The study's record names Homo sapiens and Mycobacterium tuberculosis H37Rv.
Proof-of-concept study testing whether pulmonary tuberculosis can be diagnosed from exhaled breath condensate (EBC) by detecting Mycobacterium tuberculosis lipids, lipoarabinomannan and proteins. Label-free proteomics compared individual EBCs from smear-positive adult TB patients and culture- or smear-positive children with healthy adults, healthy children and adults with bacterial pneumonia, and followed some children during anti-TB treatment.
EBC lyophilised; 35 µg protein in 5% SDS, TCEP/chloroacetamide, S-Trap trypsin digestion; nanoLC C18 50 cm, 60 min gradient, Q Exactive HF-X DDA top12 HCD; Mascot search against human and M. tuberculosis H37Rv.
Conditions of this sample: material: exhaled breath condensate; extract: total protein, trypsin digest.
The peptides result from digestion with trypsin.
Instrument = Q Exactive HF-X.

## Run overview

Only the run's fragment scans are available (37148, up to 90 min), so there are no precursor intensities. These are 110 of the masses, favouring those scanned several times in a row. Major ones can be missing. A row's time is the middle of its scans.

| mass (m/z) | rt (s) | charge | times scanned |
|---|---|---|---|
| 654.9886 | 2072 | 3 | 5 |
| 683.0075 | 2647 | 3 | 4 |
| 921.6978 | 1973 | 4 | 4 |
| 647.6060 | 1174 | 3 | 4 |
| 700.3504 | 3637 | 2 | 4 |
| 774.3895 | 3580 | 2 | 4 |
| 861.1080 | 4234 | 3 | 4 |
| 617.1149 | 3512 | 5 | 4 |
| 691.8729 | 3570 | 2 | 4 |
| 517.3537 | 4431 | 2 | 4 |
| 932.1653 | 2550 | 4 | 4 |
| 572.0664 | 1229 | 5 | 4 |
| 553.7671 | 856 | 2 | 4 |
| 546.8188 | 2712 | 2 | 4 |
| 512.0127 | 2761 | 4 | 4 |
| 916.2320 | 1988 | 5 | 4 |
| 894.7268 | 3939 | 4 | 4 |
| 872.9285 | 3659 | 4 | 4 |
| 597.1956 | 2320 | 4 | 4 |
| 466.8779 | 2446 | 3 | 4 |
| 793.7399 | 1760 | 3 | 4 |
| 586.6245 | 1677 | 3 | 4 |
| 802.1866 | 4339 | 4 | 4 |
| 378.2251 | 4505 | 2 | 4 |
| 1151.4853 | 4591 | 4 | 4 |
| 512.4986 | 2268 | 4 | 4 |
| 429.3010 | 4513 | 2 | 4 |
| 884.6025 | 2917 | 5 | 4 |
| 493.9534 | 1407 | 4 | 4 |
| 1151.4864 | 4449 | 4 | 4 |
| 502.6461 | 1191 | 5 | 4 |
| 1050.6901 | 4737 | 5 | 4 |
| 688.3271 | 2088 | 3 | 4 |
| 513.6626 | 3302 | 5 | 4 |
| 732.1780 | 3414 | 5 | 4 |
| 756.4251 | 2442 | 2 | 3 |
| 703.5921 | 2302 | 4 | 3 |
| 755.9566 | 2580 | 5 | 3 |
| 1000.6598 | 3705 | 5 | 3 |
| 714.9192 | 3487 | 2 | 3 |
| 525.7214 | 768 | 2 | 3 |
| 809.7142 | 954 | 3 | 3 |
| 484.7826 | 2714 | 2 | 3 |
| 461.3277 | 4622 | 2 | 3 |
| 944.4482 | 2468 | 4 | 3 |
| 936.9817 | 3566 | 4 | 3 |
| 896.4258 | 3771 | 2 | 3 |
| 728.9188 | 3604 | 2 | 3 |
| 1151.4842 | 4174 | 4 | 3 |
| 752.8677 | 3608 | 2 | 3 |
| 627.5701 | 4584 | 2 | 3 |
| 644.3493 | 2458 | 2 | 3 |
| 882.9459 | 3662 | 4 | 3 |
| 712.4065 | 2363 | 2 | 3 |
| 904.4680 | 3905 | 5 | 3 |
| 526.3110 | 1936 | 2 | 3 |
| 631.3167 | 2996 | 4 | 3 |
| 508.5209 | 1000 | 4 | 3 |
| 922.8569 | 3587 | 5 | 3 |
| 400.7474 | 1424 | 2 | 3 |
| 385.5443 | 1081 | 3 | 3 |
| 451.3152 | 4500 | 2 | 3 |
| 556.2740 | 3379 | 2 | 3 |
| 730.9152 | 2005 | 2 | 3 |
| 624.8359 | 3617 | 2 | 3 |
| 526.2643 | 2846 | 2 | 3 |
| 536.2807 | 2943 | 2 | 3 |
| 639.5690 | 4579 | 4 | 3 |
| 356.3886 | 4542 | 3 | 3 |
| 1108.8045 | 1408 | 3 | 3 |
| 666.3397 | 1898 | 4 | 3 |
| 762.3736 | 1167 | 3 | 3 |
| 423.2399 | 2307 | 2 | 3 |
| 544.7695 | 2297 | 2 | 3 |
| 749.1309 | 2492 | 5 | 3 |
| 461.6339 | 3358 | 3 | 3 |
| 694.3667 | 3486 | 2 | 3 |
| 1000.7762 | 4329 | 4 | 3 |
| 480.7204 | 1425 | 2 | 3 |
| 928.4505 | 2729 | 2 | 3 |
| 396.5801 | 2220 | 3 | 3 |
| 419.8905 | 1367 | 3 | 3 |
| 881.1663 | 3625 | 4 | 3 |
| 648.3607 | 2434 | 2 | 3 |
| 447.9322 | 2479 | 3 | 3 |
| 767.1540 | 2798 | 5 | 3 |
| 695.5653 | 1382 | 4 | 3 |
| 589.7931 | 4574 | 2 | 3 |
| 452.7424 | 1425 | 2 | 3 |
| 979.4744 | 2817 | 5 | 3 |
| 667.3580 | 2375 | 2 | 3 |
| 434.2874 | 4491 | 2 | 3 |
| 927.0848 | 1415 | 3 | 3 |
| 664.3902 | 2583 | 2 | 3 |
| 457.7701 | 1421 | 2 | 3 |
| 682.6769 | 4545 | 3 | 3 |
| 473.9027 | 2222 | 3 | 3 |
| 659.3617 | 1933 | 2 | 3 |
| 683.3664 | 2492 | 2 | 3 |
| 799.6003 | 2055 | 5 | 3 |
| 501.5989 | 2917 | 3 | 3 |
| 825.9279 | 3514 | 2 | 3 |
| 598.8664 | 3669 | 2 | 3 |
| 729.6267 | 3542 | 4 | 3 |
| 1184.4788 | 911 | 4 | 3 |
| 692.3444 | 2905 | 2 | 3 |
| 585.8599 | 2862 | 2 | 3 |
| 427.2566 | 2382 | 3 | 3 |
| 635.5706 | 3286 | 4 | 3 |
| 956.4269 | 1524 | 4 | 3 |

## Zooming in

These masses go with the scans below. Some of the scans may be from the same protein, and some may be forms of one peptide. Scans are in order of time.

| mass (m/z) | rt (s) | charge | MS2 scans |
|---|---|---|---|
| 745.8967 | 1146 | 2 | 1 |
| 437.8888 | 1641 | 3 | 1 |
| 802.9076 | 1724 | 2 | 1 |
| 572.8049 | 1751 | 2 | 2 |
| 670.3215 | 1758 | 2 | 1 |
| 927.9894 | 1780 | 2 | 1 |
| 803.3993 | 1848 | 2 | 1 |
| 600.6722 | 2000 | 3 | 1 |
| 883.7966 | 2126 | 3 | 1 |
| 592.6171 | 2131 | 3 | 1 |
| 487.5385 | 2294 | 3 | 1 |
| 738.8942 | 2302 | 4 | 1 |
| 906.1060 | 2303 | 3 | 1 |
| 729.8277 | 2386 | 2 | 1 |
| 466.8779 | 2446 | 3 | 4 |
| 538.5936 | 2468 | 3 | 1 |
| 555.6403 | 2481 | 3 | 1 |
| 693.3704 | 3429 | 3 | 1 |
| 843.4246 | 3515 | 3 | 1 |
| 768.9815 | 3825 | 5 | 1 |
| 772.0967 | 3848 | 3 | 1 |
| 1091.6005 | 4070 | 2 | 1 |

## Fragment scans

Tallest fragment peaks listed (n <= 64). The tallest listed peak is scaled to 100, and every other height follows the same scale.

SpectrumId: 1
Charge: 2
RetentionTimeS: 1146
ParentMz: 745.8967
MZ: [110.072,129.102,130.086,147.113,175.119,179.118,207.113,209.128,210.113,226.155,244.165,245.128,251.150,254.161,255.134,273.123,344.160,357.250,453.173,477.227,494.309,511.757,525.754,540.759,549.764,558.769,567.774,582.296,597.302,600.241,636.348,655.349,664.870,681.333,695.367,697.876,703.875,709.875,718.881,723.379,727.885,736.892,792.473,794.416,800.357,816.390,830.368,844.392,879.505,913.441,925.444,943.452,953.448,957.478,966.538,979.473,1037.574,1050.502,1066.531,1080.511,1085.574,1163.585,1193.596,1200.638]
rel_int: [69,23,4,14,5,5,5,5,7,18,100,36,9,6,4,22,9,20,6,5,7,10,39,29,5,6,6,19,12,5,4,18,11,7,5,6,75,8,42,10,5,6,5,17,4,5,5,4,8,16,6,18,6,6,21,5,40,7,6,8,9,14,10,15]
Fragment ions: 147.113 is y1 +K | 244.165 is y2 +P | 357.250 is y3 +L | 494.309 is y4 +H | 792.473 is y7 +ANL | 879.505 is y8 +S | 966.538 is y9 +S | 1037.574 is y10 +A | 1200.638 is y11 +Y | 567.774 is b9^2 | 129.102 is y1-H2O | 130.086 is y1-NH3 | 226.155 is y2-H2O | 979.473 is b8-H2O | 558.769 is b9-H2O^2 | 736.892 is p-H2O^2 | 110.072 is H immonium
Candidates, best first:
- K[+162.0528]YASSANLHLPK - 0.90

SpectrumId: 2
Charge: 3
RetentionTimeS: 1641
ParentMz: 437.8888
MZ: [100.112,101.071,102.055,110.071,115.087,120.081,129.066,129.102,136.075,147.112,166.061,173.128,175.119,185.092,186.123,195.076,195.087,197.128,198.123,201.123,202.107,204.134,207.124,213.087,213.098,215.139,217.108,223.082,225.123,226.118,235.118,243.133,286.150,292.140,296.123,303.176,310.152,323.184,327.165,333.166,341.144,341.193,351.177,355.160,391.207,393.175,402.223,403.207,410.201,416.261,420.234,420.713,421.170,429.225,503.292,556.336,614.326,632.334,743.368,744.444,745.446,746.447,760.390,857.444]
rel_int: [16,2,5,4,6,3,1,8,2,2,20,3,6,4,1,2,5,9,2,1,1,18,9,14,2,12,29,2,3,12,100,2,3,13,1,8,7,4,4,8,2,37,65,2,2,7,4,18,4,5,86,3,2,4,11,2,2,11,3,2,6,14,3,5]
Fragment ions: 175.119 is y1 +R | 303.176 is y2 +Q | 416.261 is y3 +I | 503.292 is y4 +S | 632.334 is y5 +E | 760.390 is y6 +Q | 857.444 is y7 +P | 429.225 is y7^2 | 243.133 is b2 +EL | 286.150 is y2-NH3 | 614.326 is y5-H2O | 743.368 is y6-NH3 | 420.713 is y7-NH3^2 | 225.123 is b2-H2O | 102.055 is a1 | 215.139 is a2 | 101.071 is Q immonium
Candidates, best first:
- ELPDPQESIQR - 0.90

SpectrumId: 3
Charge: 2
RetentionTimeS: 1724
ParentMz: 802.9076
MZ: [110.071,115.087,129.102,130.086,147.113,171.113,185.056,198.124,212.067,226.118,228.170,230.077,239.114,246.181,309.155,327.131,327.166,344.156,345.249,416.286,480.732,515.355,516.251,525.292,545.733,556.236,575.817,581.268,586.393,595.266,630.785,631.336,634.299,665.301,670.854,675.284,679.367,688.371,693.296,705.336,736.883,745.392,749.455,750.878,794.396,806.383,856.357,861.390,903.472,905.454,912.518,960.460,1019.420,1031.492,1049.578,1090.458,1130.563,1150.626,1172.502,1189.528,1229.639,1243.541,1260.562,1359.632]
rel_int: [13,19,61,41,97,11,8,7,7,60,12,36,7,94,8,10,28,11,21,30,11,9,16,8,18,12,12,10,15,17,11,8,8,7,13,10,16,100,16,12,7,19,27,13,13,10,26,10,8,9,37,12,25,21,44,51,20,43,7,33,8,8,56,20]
Fragment ions: 147.113 is y1 +K | 246.181 is y2 +V | 345.249 is y3 +V | 416.286 is y4 +A | 515.355 is y5 +V | 586.393 is y6 +A | 749.455 is y7 +Y | 912.518 is y8 +Y | 1049.578 is y9 +H | 525.292 is y9^2 | 1150.626 is y10 +T | 575.817 is y10^2 | 688.371 is y12^2 +PQ | 745.392 is y13^2 +N | 230.077 is b2 +DN | 327.131 is b3 +P | 556.236 is b5 +QT | 693.296 is b6 +H | 856.357 is b7 +Y | 1019.420 is b8 +Y | 1090.458 is b9 +A | 545.733 is b9^2 | 1189.528 is b10 +V | 595.266 is b10^2 | 1260.562 is b11 +A | 630.785 is b11^2 | 1359.632 is b12 +V | 129.102 is y1-H2O | 130.086 is y1-NH3 | 228.170 is y2-H2O | 631.336 is y11-NH3^2 | 679.367 is y12-H2O^2 | 736.883 is y13-NH3^2 | 212.067 is b2-H2O | 675.284 is b6-H2O | 1172.502 is b10-NH3 | 1243.541 is b11-NH3 | 665.301 is a6 | 794.396 is p-NH3^2 | 171.113 is internal AV | 198.124 is internal PQ-CO | 226.118 is internal PQ | 239.114 is internal TH | 309.155 is internal PQT-H2O | 327.166 is internal PQT | 110.071 is H immonium
Candidates, best first:
- DNPQTHYYAVAVVK - 0.99

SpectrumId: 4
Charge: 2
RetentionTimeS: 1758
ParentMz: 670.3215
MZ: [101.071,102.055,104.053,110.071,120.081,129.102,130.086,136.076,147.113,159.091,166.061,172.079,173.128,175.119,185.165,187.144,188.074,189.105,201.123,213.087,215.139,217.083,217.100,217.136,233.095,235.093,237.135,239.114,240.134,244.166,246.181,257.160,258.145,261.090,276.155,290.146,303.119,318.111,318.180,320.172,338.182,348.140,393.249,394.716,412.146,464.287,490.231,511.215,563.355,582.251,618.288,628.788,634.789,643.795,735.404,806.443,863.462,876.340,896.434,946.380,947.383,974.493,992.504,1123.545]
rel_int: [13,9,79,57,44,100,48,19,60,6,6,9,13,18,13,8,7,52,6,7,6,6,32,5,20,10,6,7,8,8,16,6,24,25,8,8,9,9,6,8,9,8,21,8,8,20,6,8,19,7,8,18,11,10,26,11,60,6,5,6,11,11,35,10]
Fragment ions: 147.113 is y1 +K | 246.181 is y2 +V | 393.249 is y3 +F | 464.287 is y4 +A | 563.355 is y5 +V | 735.404 is y7 +GD | 806.443 is y8 +A | 863.462 is y9 +G | 992.504 is y10 +E | 1123.545 is y11 +M | 217.100 is b2 +CL | 348.140 is b3 +M | 129.102 is y1-H2O | 130.086 is y1-NH3 | 394.716 is y8-H2O^2 | 974.493 is y10-H2O | 189.105 is a2 | 233.095 is internal ME-CO | 261.090 is internal ME | 318.111 is internal MEG | 318.180 is internal VAF | 102.055 is E immonium | 104.053 is M immonium | 120.081 is F immonium
Candidates, best first:
- CLMEGAGDVAFVK - 0.99

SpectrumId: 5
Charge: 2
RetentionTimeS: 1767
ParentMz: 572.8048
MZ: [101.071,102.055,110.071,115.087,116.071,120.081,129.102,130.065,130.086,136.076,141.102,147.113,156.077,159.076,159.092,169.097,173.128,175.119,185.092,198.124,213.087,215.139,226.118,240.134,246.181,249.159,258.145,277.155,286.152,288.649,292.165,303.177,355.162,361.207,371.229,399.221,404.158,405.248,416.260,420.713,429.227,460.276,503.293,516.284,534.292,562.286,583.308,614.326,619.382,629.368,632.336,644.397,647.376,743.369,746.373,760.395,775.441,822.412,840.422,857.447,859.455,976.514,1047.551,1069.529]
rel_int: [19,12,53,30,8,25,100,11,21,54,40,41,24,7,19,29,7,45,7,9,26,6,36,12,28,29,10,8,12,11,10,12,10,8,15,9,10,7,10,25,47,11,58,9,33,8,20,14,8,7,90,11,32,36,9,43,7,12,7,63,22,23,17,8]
Fragment ions: 147.113 is y1 +K | 246.181 is y2 +V | 361.207 is y3 +D | 460.276 is y4 +V | 644.397 is y6 +AI | 775.441 is y7 +M | 976.514 is y9 +SN | 1047.551 is y10 +A | 169.097 is b2 +PA | 129.102 is y1-H2O | 130.086 is y1-NH3 | 141.102 is a2
Candidates, best first:
- PASNMAIVDVK - 0.99

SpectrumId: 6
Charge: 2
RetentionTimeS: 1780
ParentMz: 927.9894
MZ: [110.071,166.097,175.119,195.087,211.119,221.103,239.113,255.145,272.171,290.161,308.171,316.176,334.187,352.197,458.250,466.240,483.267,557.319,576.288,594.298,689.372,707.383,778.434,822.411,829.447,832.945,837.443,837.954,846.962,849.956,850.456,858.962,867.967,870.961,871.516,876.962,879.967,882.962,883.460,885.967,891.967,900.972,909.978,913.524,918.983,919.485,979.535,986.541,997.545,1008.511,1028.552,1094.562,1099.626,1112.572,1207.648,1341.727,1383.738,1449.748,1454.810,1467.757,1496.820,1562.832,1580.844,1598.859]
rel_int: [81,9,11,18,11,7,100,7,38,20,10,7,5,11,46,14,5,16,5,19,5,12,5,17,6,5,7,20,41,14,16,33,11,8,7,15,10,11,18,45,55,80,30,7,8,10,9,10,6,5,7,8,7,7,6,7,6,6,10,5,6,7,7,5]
Fragment ions: 175.119 is y1 +R | 272.171 is y2 +P | 458.250 is y3 +W | 557.319 is y4 +V | 239.113 is b2 +HT | 352.197 is b3 +L | 466.240 is b4 +N | 594.298 is b5 +Q | 707.383 is b6 +I | 822.411 is b7 +D | 1008.511 is b9 +SV | 255.145 is y2-NH3 | 1598.859 is y12-H2O | 850.456 is y13-H2O^2 | 221.103 is b2-H2O | 334.187 is b3-H2O | 576.288 is b5-H2O | 689.372 is b6-H2O | 211.119 is a2 | 918.983 is p-H2O^2 | 110.071 is H immonium | 919.485 is p-H2O^2 iso1
Candidates, best first:
- HTLNQIDSVK[+162.0528]VWPR - 0.90

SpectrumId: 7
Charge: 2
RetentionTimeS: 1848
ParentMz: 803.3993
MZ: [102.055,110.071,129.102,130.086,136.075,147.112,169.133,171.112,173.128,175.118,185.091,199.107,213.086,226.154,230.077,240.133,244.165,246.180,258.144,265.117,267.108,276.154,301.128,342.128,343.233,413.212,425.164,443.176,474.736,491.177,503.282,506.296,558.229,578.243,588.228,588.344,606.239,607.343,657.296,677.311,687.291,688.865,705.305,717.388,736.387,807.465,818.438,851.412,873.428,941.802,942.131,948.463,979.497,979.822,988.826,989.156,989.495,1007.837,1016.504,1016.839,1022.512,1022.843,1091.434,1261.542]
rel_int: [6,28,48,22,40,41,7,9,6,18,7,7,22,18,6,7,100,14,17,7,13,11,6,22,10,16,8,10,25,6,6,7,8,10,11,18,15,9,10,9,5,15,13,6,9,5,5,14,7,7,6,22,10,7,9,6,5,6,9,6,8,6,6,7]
Compared with scan 3, the neutral mass is about 0.98 Da heavier. The peaks in common include that scan's b2, y1 and y2. Shifted by that mass, divided by the ion's charge: scan 3's b9 to 1091.434, b11 to 1261.542, y12^2 to 688.865.
Fragment ions: 147.112 is y1 +K | 246.180 is y2 +V | 688.865 is y12^2 | 230.077 is b2 +DN | 1091.434 is b9 | 1261.542 is b11 +VA | 129.102 is y1-H2O | 130.086 is y1-NH3 | 110.071 is H immonium | 136.075 is Y immonium
Candidates, best first:
- DNPQ[+0.9840]THYYAVAVVK - 0.65

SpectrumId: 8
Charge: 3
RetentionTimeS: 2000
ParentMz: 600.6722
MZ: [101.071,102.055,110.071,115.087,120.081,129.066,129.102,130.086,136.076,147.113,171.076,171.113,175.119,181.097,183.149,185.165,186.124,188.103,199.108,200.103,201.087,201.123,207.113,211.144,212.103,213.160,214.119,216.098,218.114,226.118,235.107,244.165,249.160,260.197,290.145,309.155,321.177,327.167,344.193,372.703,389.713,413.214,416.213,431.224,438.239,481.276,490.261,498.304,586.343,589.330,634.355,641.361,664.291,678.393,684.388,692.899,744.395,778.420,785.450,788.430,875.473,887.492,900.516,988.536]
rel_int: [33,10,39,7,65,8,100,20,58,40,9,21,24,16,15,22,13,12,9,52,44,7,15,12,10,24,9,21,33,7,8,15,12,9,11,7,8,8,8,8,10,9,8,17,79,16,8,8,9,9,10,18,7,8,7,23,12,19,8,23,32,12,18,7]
Fragment ions: 218.114 is y2 +QA | 416.213 is y4 +PT | 216.098 is b2 +NT | 344.193 is b3 +K | 431.224 is b4 +S | 641.361 is b6 +PL | 788.430 is b7 +F | 887.492 is b8 +V | 586.343 is b11^2 +GKV | 692.899 is b13^2 +VN | 200.103 is y2-H2O | 201.087 is y2-NH3 | 327.167 is b3-NH3 | 413.214 is b4-H2O | 207.113 is b4-H2O^2 | 684.388 is b13-NH3^2 | 188.103 is a2 | 101.071 is Q immonium | 120.081 is F immonium
Candidates, best first:
- NTKSPLFVGKVVNPTQA - 0.99

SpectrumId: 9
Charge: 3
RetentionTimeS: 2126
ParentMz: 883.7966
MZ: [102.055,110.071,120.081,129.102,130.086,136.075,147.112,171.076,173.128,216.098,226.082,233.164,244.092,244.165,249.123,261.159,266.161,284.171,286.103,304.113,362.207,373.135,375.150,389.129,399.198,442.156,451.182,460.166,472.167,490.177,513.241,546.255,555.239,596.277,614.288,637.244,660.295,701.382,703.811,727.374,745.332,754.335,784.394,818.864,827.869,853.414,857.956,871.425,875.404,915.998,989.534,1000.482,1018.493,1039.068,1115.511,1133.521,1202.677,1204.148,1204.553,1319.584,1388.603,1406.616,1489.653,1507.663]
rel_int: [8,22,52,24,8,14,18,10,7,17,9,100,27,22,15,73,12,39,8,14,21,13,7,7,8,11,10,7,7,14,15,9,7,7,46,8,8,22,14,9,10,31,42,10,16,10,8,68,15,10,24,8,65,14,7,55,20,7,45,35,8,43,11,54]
Fragment ions: 147.112 is y1 +K | 701.382 is y6 | 1202.677 is y10 | 915.998 is y15^2 | 989.534 is y16^2 +F | 1039.068 is y17^2 +V | 244.092 is b2 +NE | 373.135 is b3 +E | 460.166 is b4 +S | 129.102 is y1-H2O | 130.086 is y1-NH3 | 857.956 is y14-NH3^2 | 226.082 is b2-H2O | 442.156 is b4-H2O | 555.239 is b5-H2O | 216.098 is a2 | 102.055 is E immonium | 120.081 is F immonium | 136.075 is Y immonium
Candidates, best first:
- NEESLVFVQTDK[+57.0215]PIYKPEQTVK - 0.35

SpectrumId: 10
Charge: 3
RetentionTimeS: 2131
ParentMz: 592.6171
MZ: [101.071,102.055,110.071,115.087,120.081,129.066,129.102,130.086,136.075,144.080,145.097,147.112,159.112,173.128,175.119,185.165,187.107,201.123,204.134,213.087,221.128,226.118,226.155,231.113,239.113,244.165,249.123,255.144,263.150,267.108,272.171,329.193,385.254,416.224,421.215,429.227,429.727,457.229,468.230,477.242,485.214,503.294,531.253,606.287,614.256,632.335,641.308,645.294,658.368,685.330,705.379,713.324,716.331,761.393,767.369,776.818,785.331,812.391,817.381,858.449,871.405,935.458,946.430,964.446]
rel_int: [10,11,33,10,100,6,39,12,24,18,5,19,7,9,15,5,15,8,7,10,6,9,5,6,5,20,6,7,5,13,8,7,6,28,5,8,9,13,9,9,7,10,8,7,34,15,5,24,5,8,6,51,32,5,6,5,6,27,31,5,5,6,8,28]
Fragment ions: 175.119 is y1 +R | 272.171 is y2 +P | 329.193 is y3 +G | 416.224 is y4 +S | 531.253 is y5 +D | 645.294 is y6 +N | 716.331 is y7 +A | 817.381 is y8 +T | 964.446 is y9 +F | 267.108 is b2 +HE | 485.214 is b4 +FA | 614.256 is b5 +E | 713.324 is b6 +V | 812.391 is b7 +V | 255.144 is y2-NH3 | 946.430 is y9-H2O | 239.113 is a2 | 685.330 is a6 | 221.128 is internal FT-CO | 231.113 is internal FT-H2O | 249.123 is internal FT | 102.055 is E immonium | 110.071 is H immonium | 120.081 is F immonium
Candidates, best first:
- HEFAEVVFTANDSGPR - 0.99

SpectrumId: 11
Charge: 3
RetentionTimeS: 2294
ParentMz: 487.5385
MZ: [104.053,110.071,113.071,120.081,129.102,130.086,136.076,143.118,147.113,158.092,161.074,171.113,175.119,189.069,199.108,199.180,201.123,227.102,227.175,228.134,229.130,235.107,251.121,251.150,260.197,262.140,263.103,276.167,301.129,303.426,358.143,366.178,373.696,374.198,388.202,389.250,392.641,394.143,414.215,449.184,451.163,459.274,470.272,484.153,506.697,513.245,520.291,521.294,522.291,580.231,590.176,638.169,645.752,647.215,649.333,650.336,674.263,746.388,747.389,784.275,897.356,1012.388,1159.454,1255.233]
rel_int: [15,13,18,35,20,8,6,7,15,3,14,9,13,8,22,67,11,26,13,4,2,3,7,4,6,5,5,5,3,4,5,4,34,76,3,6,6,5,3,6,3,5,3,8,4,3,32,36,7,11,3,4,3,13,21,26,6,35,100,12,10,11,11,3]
Fragment ions: 147.113 is y1 +K | 262.140 is y2 +D | 484.153 is y3 +C[+119.0041] | 647.215 is y4 +Y | 784.275 is y5 +H | 392.641 is y5^2 | 897.356 is y6 +L | 449.184 is y6^2 | 1012.388 is y7 +D | 506.697 is y7^2 | 1159.454 is y8 +F | 580.231 is y8^2 | 645.752 is y9^2 +M | 674.263 is y10^2 +G | 171.113 is b2 +LG | 129.102 is y1-H2O | 130.086 is y1-NH3 | 143.118 is a2 | 366.178 is internal DLH | 394.143 is internal MFD | 414.215 is internal LHY | 451.163 is internal GMFD | 513.245 is internal FDLH | 638.169 is internal HYC[+119.0041]D | 104.053 is M immonium | 110.071 is H immonium | 120.081 is F immonium | 136.076 is Y immonium
Candidates, best first:
- LGMFDLHYC[+119.0041]DK - 0.90

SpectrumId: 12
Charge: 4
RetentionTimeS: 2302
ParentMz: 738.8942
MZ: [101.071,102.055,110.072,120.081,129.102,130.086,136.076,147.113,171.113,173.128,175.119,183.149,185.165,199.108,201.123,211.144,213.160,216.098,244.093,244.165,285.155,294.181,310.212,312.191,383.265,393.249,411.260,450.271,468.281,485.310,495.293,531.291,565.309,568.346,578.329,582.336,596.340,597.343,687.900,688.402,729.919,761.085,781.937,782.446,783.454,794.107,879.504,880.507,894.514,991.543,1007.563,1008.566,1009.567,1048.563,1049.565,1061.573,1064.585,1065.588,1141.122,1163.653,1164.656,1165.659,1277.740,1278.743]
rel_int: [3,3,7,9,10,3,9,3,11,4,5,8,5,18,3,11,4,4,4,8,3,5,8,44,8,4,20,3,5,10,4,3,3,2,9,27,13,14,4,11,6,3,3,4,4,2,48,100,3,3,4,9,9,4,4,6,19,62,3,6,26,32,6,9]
Fragment ions: 175.119 is y1 +R | 1061.573 is y8 | 531.291 is y8^2 | 781.937 is y12^2 | 1141.122 is y18^2 | 761.085 is y18^3 | 794.107 is y19^3 +V | 244.093 is b2 +NE | 216.098 is a2 | 101.071 is Q immonium | 102.055 is E immonium | 120.081 is F immonium | 136.076 is Y immonium
Candidates, best first:
- NEESLVFVQTDKPIYKPEQTVK[+57.0215]FR - 0.30
- NEESLVFVQTDKPIYKPE[+57.0215]QTVKFR - 0.05

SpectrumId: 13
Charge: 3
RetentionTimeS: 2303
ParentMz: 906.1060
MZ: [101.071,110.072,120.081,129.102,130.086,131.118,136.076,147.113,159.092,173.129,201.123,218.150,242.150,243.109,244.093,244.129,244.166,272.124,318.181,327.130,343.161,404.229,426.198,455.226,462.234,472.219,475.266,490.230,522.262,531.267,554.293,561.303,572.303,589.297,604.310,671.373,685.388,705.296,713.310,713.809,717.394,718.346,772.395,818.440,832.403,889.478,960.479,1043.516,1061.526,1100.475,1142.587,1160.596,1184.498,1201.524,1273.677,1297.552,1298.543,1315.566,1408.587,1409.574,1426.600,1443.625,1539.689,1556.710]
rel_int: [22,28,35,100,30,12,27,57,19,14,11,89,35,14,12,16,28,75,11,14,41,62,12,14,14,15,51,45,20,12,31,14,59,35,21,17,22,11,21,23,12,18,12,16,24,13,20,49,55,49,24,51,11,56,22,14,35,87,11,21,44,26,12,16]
Fragment ions: 147.113 is y1 +K | 218.150 is y2 +A | 404.229 is y3 +W | 475.266 is y4 +A | 604.310 is y5 +E | 718.346 is y6 +N | 832.403 is y7 +N | 1100.475 is y10 +D[-18.0106]GN | 1201.524 is y11 +T | 1315.566 is y12 +N | 1443.625 is y13 +Q | 1556.710 is y14 +I | 272.124 is b3 +GDV | 343.161 is b4 +A | 490.230 is b5 +F | 589.297 is b6 +V | 717.394 is b7 +K | 960.479 is b9 +DQ | 1061.526 is b10 +T | 531.267 is b10^2 | 1160.596 is b11 +V | 1273.677 is b12 +I | 129.102 is y1-H2O | 130.086 is y1-NH3 | 201.123 is y2-NH3 | 1184.498 is y11-NH3 | 1297.552 is y12-H2O | 1298.543 is y12-NH3 | 1426.600 is y13-NH3 | 713.310 is y13-H2O^2 | 713.809 is y13-NH3^2 | 1539.689 is y14-NH3 | 472.219 is b5-H2O | 1043.516 is b10-H2O | 522.262 is b10-H2O^2 | 1142.587 is b11-H2O | 244.129 is a3 | 462.234 is a5 | 561.303 is a6 | 242.150 is internal IQ | 243.109 is internal QN | 244.093 is internal DQ | 318.181 is internal VAF | 101.071 is Q immonium | 120.081 is F immonium | 159.092 is W immonium
Candidates, best first:
- GDVAFVKDQTVIQNTD[-18.0106]GNNNEAWAK - 0.85

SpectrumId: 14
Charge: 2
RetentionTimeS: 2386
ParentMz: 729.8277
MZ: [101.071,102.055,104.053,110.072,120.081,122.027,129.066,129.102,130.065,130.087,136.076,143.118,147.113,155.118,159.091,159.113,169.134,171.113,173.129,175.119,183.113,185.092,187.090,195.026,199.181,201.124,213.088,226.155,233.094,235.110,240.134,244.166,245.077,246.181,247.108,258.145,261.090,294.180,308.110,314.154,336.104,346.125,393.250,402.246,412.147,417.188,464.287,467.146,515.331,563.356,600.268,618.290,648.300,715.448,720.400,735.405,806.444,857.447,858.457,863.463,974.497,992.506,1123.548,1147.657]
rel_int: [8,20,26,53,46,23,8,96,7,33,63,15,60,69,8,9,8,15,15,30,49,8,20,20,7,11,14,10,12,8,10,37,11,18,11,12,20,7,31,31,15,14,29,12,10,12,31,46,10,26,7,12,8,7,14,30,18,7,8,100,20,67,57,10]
Compared with scan 4, the neutral mass is about 119.01 Da heavier. Shared peaks include scan 4's y3, y4, y5, y7, y8, y9, y10 and y11. Shifted by that mass: that scan's b2 to 336.104, b3 to 467.146.
Fragment ions: 147.113 is y1 +K | 246.181 is y2 +V | 393.250 is y3 +F | 464.287 is y4 +A | 563.356 is y5 +V | 735.405 is y7 +GD | 806.444 is y8 +A | 863.463 is y9 +G | 992.506 is y10 +E | 1123.548 is y11 +M | 336.104 is b2 +C[+119.0041]L | 467.146 is b3 +M | 129.102 is y1-H2O | 130.087 is y1-NH3 | 974.497 is y10-H2O | 195.026 is a1 | 308.110 is a2 | 101.071 is internal GA-CO | 129.066 is internal GA | 143.118 is internal VA-CO | 171.113 is internal VA | 233.094 is internal ME-CO | 261.090 is internal ME | 102.055 is E immonium | 104.053 is M immonium | 120.081 is F immonium
Candidates, best first:
- C[+119.0041]LMEGAGDVAFVK - 0.85

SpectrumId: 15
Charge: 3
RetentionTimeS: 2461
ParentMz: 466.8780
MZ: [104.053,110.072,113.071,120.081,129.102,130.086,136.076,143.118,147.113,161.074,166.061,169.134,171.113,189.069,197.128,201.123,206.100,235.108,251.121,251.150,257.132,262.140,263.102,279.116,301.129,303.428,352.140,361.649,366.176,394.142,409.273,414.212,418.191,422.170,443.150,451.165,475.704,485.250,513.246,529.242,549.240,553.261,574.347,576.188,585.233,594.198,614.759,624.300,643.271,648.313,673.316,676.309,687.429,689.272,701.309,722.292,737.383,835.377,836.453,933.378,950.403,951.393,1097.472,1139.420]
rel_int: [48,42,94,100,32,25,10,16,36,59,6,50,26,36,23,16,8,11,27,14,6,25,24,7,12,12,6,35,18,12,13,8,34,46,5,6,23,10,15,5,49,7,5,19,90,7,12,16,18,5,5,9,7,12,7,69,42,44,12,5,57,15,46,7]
Relative to scan 11, this peptide measures about 61.98 Da lighter. Shared peaks include that scan's b2, y1 and y2. Shifted by that mass, divided by the ion's charge: scan 11's y3 to 422.170, y4 to 585.233, y5 to 722.292, y5^2 to 361.649, y6 to 835.377.
Fragment ions: 147.113 is y1 +K | 262.140 is y2 +D | 422.170 is y3 +C[+57.0215] | 585.233 is y4 +Y | 722.292 is y5 +H | 361.649 is y5^2 | 835.377 is y6 +L | 418.191 is y6^2 | 950.403 is y7 +D | 475.704 is y7^2 | 1097.472 is y8 +F | 549.240 is y8^2 | 614.759 is y9^2 +M | 643.271 is y10^2 +G | 171.113 is b2 +LG | 129.102 is y1-H2O | 130.086 is y1-NH3 | 933.378 is y7-NH3 | 143.118 is a2 | 161.074 is internal GM-CO | 189.069 is internal GM | 235.108 is internal FD-CO | 251.121 is internal MF-CO | 251.150 is internal LH | 263.102 is internal FD | 279.116 is internal MF | 301.129 is internal HY | 366.176 is internal DLH | 394.142 is internal MFD | 414.212 is internal LHY | 451.165 is internal GMFD | 513.246 is internal FDLH | 529.242 is internal DLHY | 576.188 is internal HYC[+57.0215]D | 104.053 is M immonium | 110.072 is H immonium | 120.081 is F immonium | 136.076 is Y immonium
Candidates, best first:
- LGMFDLHYC[+57.0215]DK - 0.99

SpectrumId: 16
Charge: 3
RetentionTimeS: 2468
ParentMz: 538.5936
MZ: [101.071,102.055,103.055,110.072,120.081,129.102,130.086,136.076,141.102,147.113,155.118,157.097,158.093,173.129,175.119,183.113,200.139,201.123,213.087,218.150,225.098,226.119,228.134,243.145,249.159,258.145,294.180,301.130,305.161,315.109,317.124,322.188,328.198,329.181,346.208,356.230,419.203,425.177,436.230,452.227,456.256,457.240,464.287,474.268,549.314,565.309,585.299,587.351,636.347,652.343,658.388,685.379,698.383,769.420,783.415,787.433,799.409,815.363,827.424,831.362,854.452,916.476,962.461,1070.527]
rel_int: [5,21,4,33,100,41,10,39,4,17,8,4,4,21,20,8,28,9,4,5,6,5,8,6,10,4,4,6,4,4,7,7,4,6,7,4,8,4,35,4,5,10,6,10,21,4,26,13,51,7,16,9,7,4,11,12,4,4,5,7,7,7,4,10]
Fragment ions: 175.119 is y1 +R | 322.188 is y2 +F | 436.230 is y3 +N | 549.314 is y4 +I | 636.347 is y5 +S | 783.415 is y6 +F | 854.452 is y7 +A | 1070.527 is y9 +SE | 228.134 is b2 +NL | 831.362 is b7 | 158.093 is y1-NH3 | 305.161 is y2-NH3 | 419.203 is y3-NH3 | 200.139 is a2 | 173.129 is internal SI-CO | 183.113 is internal SI-H2O | 201.123 is internal SI | 317.124 is internal YH[+15.9949] | 102.055 is E immonium | 110.072 is H immonium | 120.081 is F immonium | 136.076 is Y immonium
Candidates, best first:
- NLYH[+15.9949]SEAFSINFR - 0.75

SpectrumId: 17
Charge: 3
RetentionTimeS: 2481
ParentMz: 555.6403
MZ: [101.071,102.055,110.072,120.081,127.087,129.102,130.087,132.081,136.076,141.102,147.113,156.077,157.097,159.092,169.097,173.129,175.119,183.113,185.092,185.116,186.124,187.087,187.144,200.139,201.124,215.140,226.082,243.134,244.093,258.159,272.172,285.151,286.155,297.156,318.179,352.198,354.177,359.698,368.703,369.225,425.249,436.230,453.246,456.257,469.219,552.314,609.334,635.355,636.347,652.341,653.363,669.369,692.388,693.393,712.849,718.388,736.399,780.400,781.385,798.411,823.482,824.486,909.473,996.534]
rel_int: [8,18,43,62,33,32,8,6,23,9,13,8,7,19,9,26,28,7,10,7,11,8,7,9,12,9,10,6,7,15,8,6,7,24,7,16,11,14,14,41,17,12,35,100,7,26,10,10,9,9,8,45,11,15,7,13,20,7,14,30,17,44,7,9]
Fragment ions: no ion series assigned
Candidates, best first: no reliable match

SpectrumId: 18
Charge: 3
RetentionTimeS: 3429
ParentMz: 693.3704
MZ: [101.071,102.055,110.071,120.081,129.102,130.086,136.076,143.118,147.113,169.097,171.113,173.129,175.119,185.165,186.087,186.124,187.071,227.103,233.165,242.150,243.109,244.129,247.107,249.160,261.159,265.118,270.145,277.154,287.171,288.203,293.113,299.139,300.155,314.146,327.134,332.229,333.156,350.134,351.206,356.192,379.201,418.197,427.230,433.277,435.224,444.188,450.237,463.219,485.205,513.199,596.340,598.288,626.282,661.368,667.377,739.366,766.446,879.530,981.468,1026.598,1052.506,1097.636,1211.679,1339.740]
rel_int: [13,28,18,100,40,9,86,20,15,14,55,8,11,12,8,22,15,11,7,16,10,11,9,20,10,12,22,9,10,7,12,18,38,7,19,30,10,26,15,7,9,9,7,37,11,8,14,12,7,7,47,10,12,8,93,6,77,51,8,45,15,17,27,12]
Fragment ions: 147.113 is y1 +K | 332.229 is y2 +K[+57.0215] | 433.277 is y3 +T | 596.340 is y4 +Y | 667.377 is y5 +A | 766.446 is y6 +V | 879.530 is y7 +L | 1026.598 is y8 +F | 1097.636 is y9 +A | 1211.679 is y10 +N | 1339.740 is y11 +Q | 171.113 is b2 +LG | 300.155 is b3 +E | 463.219 is b4 +Y | 626.282 is b5 +Y | 739.366 is b6 +L | 981.468 is b8 +QN | 1052.506 is b9 +A | 129.102 is y1-H2O | 130.086 is y1-NH3 | 661.368 is y11-H2O^2 | 143.118 is a2 | 435.224 is a4 | 598.288 is a5 | 186.087 is internal NA | 187.071 is internal GE | 233.165 is internal FL-CO | 242.150 is internal LQ | 243.109 is internal QN | 247.107 is internal YT-H2O | 249.160 is internal YL-CO | 261.159 is internal FL | 265.118 is internal YT | 277.154 is internal YL | 287.171 is internal TK[+57.0215] | 293.113 is internal EY | 299.139 is internal YY-CO | 314.146 is internal QNA | 327.134 is internal YY | 333.156 is internal NAF | 350.134 is internal GEY | 356.192 is internal LQN | 427.230 is internal LQNA | 450.237 is internal YTK[+57.0215] | 513.199 is internal GEYY | 101.071 is Q immonium | 102.055 is E immonium | 120.081 is F immonium | 136.076 is Y immonium
Candidates, best first:
- LGEYYLQNAFLVAYTK[+57.0215]K - 0.90

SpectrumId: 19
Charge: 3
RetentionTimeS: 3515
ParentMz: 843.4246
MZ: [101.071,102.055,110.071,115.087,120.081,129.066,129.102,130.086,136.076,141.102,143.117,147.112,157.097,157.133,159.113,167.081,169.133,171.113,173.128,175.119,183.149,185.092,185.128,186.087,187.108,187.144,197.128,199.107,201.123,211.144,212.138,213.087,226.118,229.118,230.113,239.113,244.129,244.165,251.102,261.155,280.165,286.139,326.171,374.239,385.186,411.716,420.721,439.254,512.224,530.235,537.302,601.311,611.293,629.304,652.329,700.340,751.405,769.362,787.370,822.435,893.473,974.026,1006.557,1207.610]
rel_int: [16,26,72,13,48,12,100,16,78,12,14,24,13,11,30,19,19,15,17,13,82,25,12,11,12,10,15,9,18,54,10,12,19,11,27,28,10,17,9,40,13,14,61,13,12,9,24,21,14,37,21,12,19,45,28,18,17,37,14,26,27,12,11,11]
Fragment ions: no ion series assigned
Candidates, best first: not identified

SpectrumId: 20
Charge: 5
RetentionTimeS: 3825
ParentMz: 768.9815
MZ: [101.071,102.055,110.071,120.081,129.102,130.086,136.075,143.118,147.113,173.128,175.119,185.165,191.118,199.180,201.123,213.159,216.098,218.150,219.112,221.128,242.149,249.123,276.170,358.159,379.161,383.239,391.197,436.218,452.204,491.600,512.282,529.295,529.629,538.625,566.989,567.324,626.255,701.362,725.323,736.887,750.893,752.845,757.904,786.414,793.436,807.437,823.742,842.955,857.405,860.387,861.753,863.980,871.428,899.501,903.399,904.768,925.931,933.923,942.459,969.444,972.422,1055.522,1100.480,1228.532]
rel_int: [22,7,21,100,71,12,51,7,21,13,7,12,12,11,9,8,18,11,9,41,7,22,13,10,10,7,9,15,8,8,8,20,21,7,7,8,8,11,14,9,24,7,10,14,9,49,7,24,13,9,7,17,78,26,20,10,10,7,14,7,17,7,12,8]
Fragment ions: no ion series assigned
Candidates, best first: no confident match

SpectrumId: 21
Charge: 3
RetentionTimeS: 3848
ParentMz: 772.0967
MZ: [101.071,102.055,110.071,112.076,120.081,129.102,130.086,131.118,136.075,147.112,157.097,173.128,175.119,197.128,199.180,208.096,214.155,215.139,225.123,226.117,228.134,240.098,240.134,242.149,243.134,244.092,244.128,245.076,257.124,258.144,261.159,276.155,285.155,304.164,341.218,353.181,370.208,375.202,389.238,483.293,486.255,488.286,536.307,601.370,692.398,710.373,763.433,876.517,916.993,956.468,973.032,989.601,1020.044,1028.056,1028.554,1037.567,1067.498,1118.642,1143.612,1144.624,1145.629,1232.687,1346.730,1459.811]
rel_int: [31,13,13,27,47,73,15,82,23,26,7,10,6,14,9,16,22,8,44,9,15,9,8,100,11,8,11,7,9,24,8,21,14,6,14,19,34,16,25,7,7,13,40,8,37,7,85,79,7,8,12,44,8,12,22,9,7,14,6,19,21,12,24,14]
Fragment ions: 147.112 is y1 +K | 276.155 is y2 +E | 389.238 is y3 +L | 536.307 is y4 +F | 692.398 is y5 +K[+27.9949] | 763.433 is y6 +A | 876.517 is y7 +L | 989.601 is y8 +L | 1118.642 is y9 +E | 1232.687 is y10 +N | 1346.730 is y11 +N | 1459.811 is y12 +L | 973.032 is y16^2 | 242.149 is b2 +LQ | 370.208 is b3 +Q | 483.293 is b4 +L | 129.102 is y1-H2O | 130.086 is y1-NH3 | 258.144 is y2-H2O | 1028.056 is y17-H2O^2 | 1028.554 is y17-NH3^2 | 225.123 is b2-NH3 | 353.181 is b3-NH3 | 214.155 is a2 | 215.139 is internal LE-CO | 228.134 is internal LN | 243.134 is internal LE | 244.092 is internal NE | 244.128 is internal DK | 245.076 is internal ED | 257.124 is internal QQ | 261.159 is internal FL | 304.164 is internal K[+27.9949]F | 341.218 is internal LAK[+27.9949] | 375.202 is internal AK[+27.9949]F | 486.255 is internal LEDK | 488.286 is internal LAK[+27.9949]F | 101.071 is Q immonium | 102.055 is E immonium | 120.081 is F immonium
Candidates, best first:
- LQQLEDKLNNELLAK[+27.9949]FLEK - 0.90

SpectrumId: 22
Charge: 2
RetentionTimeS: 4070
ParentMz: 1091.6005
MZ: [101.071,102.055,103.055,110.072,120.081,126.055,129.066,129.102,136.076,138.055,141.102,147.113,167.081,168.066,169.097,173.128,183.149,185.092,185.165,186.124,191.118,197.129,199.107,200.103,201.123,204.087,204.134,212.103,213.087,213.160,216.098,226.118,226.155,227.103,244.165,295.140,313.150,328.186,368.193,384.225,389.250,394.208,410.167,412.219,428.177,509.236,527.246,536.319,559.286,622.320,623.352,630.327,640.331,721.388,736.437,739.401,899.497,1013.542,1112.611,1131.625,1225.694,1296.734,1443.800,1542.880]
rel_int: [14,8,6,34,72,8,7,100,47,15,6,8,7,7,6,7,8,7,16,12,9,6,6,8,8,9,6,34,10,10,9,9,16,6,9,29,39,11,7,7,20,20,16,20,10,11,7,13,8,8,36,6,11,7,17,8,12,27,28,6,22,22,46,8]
Fragment ions: 147.113 is y1 +K | 204.134 is y2 +G | 389.250 is y3 +K[+57.0215] | 536.319 is y4 +F | 623.352 is y5 +S | 736.437 is y6 +I | 899.497 is y7 +Y | 1013.542 is y8 +N | 1112.611 is y9 +V | 1225.694 is y10 +L | 1296.734 is y11 +A | 1443.800 is y12 +F | 1542.880 is y13 +V | 213.160 is b2 +VL | 328.186 is b3 +D | 640.331 is b6 +PNT | 739.401 is b7 +V | 129.102 is y1-H2O | 186.124 is y2-H2O | 622.320 is b6-H2O | 721.388 is b7-H2O | 185.165 is a2 | 173.128 is internal TV-CO | 185.092 is internal DP-CO | 201.123 is internal TV | 212.103 is internal PN | 213.087 is internal DP | 216.098 is internal NT | 295.140 is internal PNT-H2O | 313.150 is internal PNT | 412.219 is internal PNTV | 428.177 is internal DPNT | 559.286 is internal PNTVF | 630.327 is internal PNTVFA | 120.081 is F immonium | 136.076 is Y immonium
Candidates, best first:
- VLDPNTVFALVNYISFK[+57.0215]GK - 0.90

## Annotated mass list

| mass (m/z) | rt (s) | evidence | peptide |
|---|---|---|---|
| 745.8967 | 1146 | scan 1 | K[+162.0528]YASSANLHLPK |
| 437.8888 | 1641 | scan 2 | ELPDPQESIQR |
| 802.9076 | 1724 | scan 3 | DNPQTHYYAVAVVK |
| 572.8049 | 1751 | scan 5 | PASNMAIVDVK |
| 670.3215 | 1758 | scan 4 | CLMEGAGDVAFVK |
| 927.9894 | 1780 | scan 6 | HTLNQIDSVK[+162.0528]VWPR |
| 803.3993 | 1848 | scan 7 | DNPQ[+0.9840]THYYAVAVVK (uncertain) |
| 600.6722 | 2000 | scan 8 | NTKSPLFVGKVVNPTQA |
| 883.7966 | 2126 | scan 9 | NEESLVFVQTDK[+57.0215]PIYKPEQTVK (only a guess) |
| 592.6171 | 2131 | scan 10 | HEFAEVVFTANDSGPR |
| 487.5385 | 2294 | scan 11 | LGMFDLHYC[+119.0041]DK |
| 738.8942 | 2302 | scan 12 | NEESLVFVQTDKPIYKPEQTVK[+57.0215]FR (only a guess) |
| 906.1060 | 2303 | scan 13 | GDVAFVKDQTVIQNTD[-18.0106]GNNNEAWAK |
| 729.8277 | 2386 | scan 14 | C[+119.0041]LMEGAGDVAFVK |
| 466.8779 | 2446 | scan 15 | LGMFDLHYC[+57.0215]DK |
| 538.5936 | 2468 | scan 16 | NLYH[+15.9949]SEAFSINFR (uncertain) |
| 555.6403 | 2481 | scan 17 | unassigned |
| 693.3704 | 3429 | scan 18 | LGEYYLQNAFLVAYTK[+57.0215]K |
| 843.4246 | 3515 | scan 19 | unassigned |
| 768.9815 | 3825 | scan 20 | unassigned |
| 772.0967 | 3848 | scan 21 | LQQLEDKLNNELLAK[+27.9949]FLEK |
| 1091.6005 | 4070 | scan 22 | VLDPNTVFALVNYISFK[+57.0215]GK |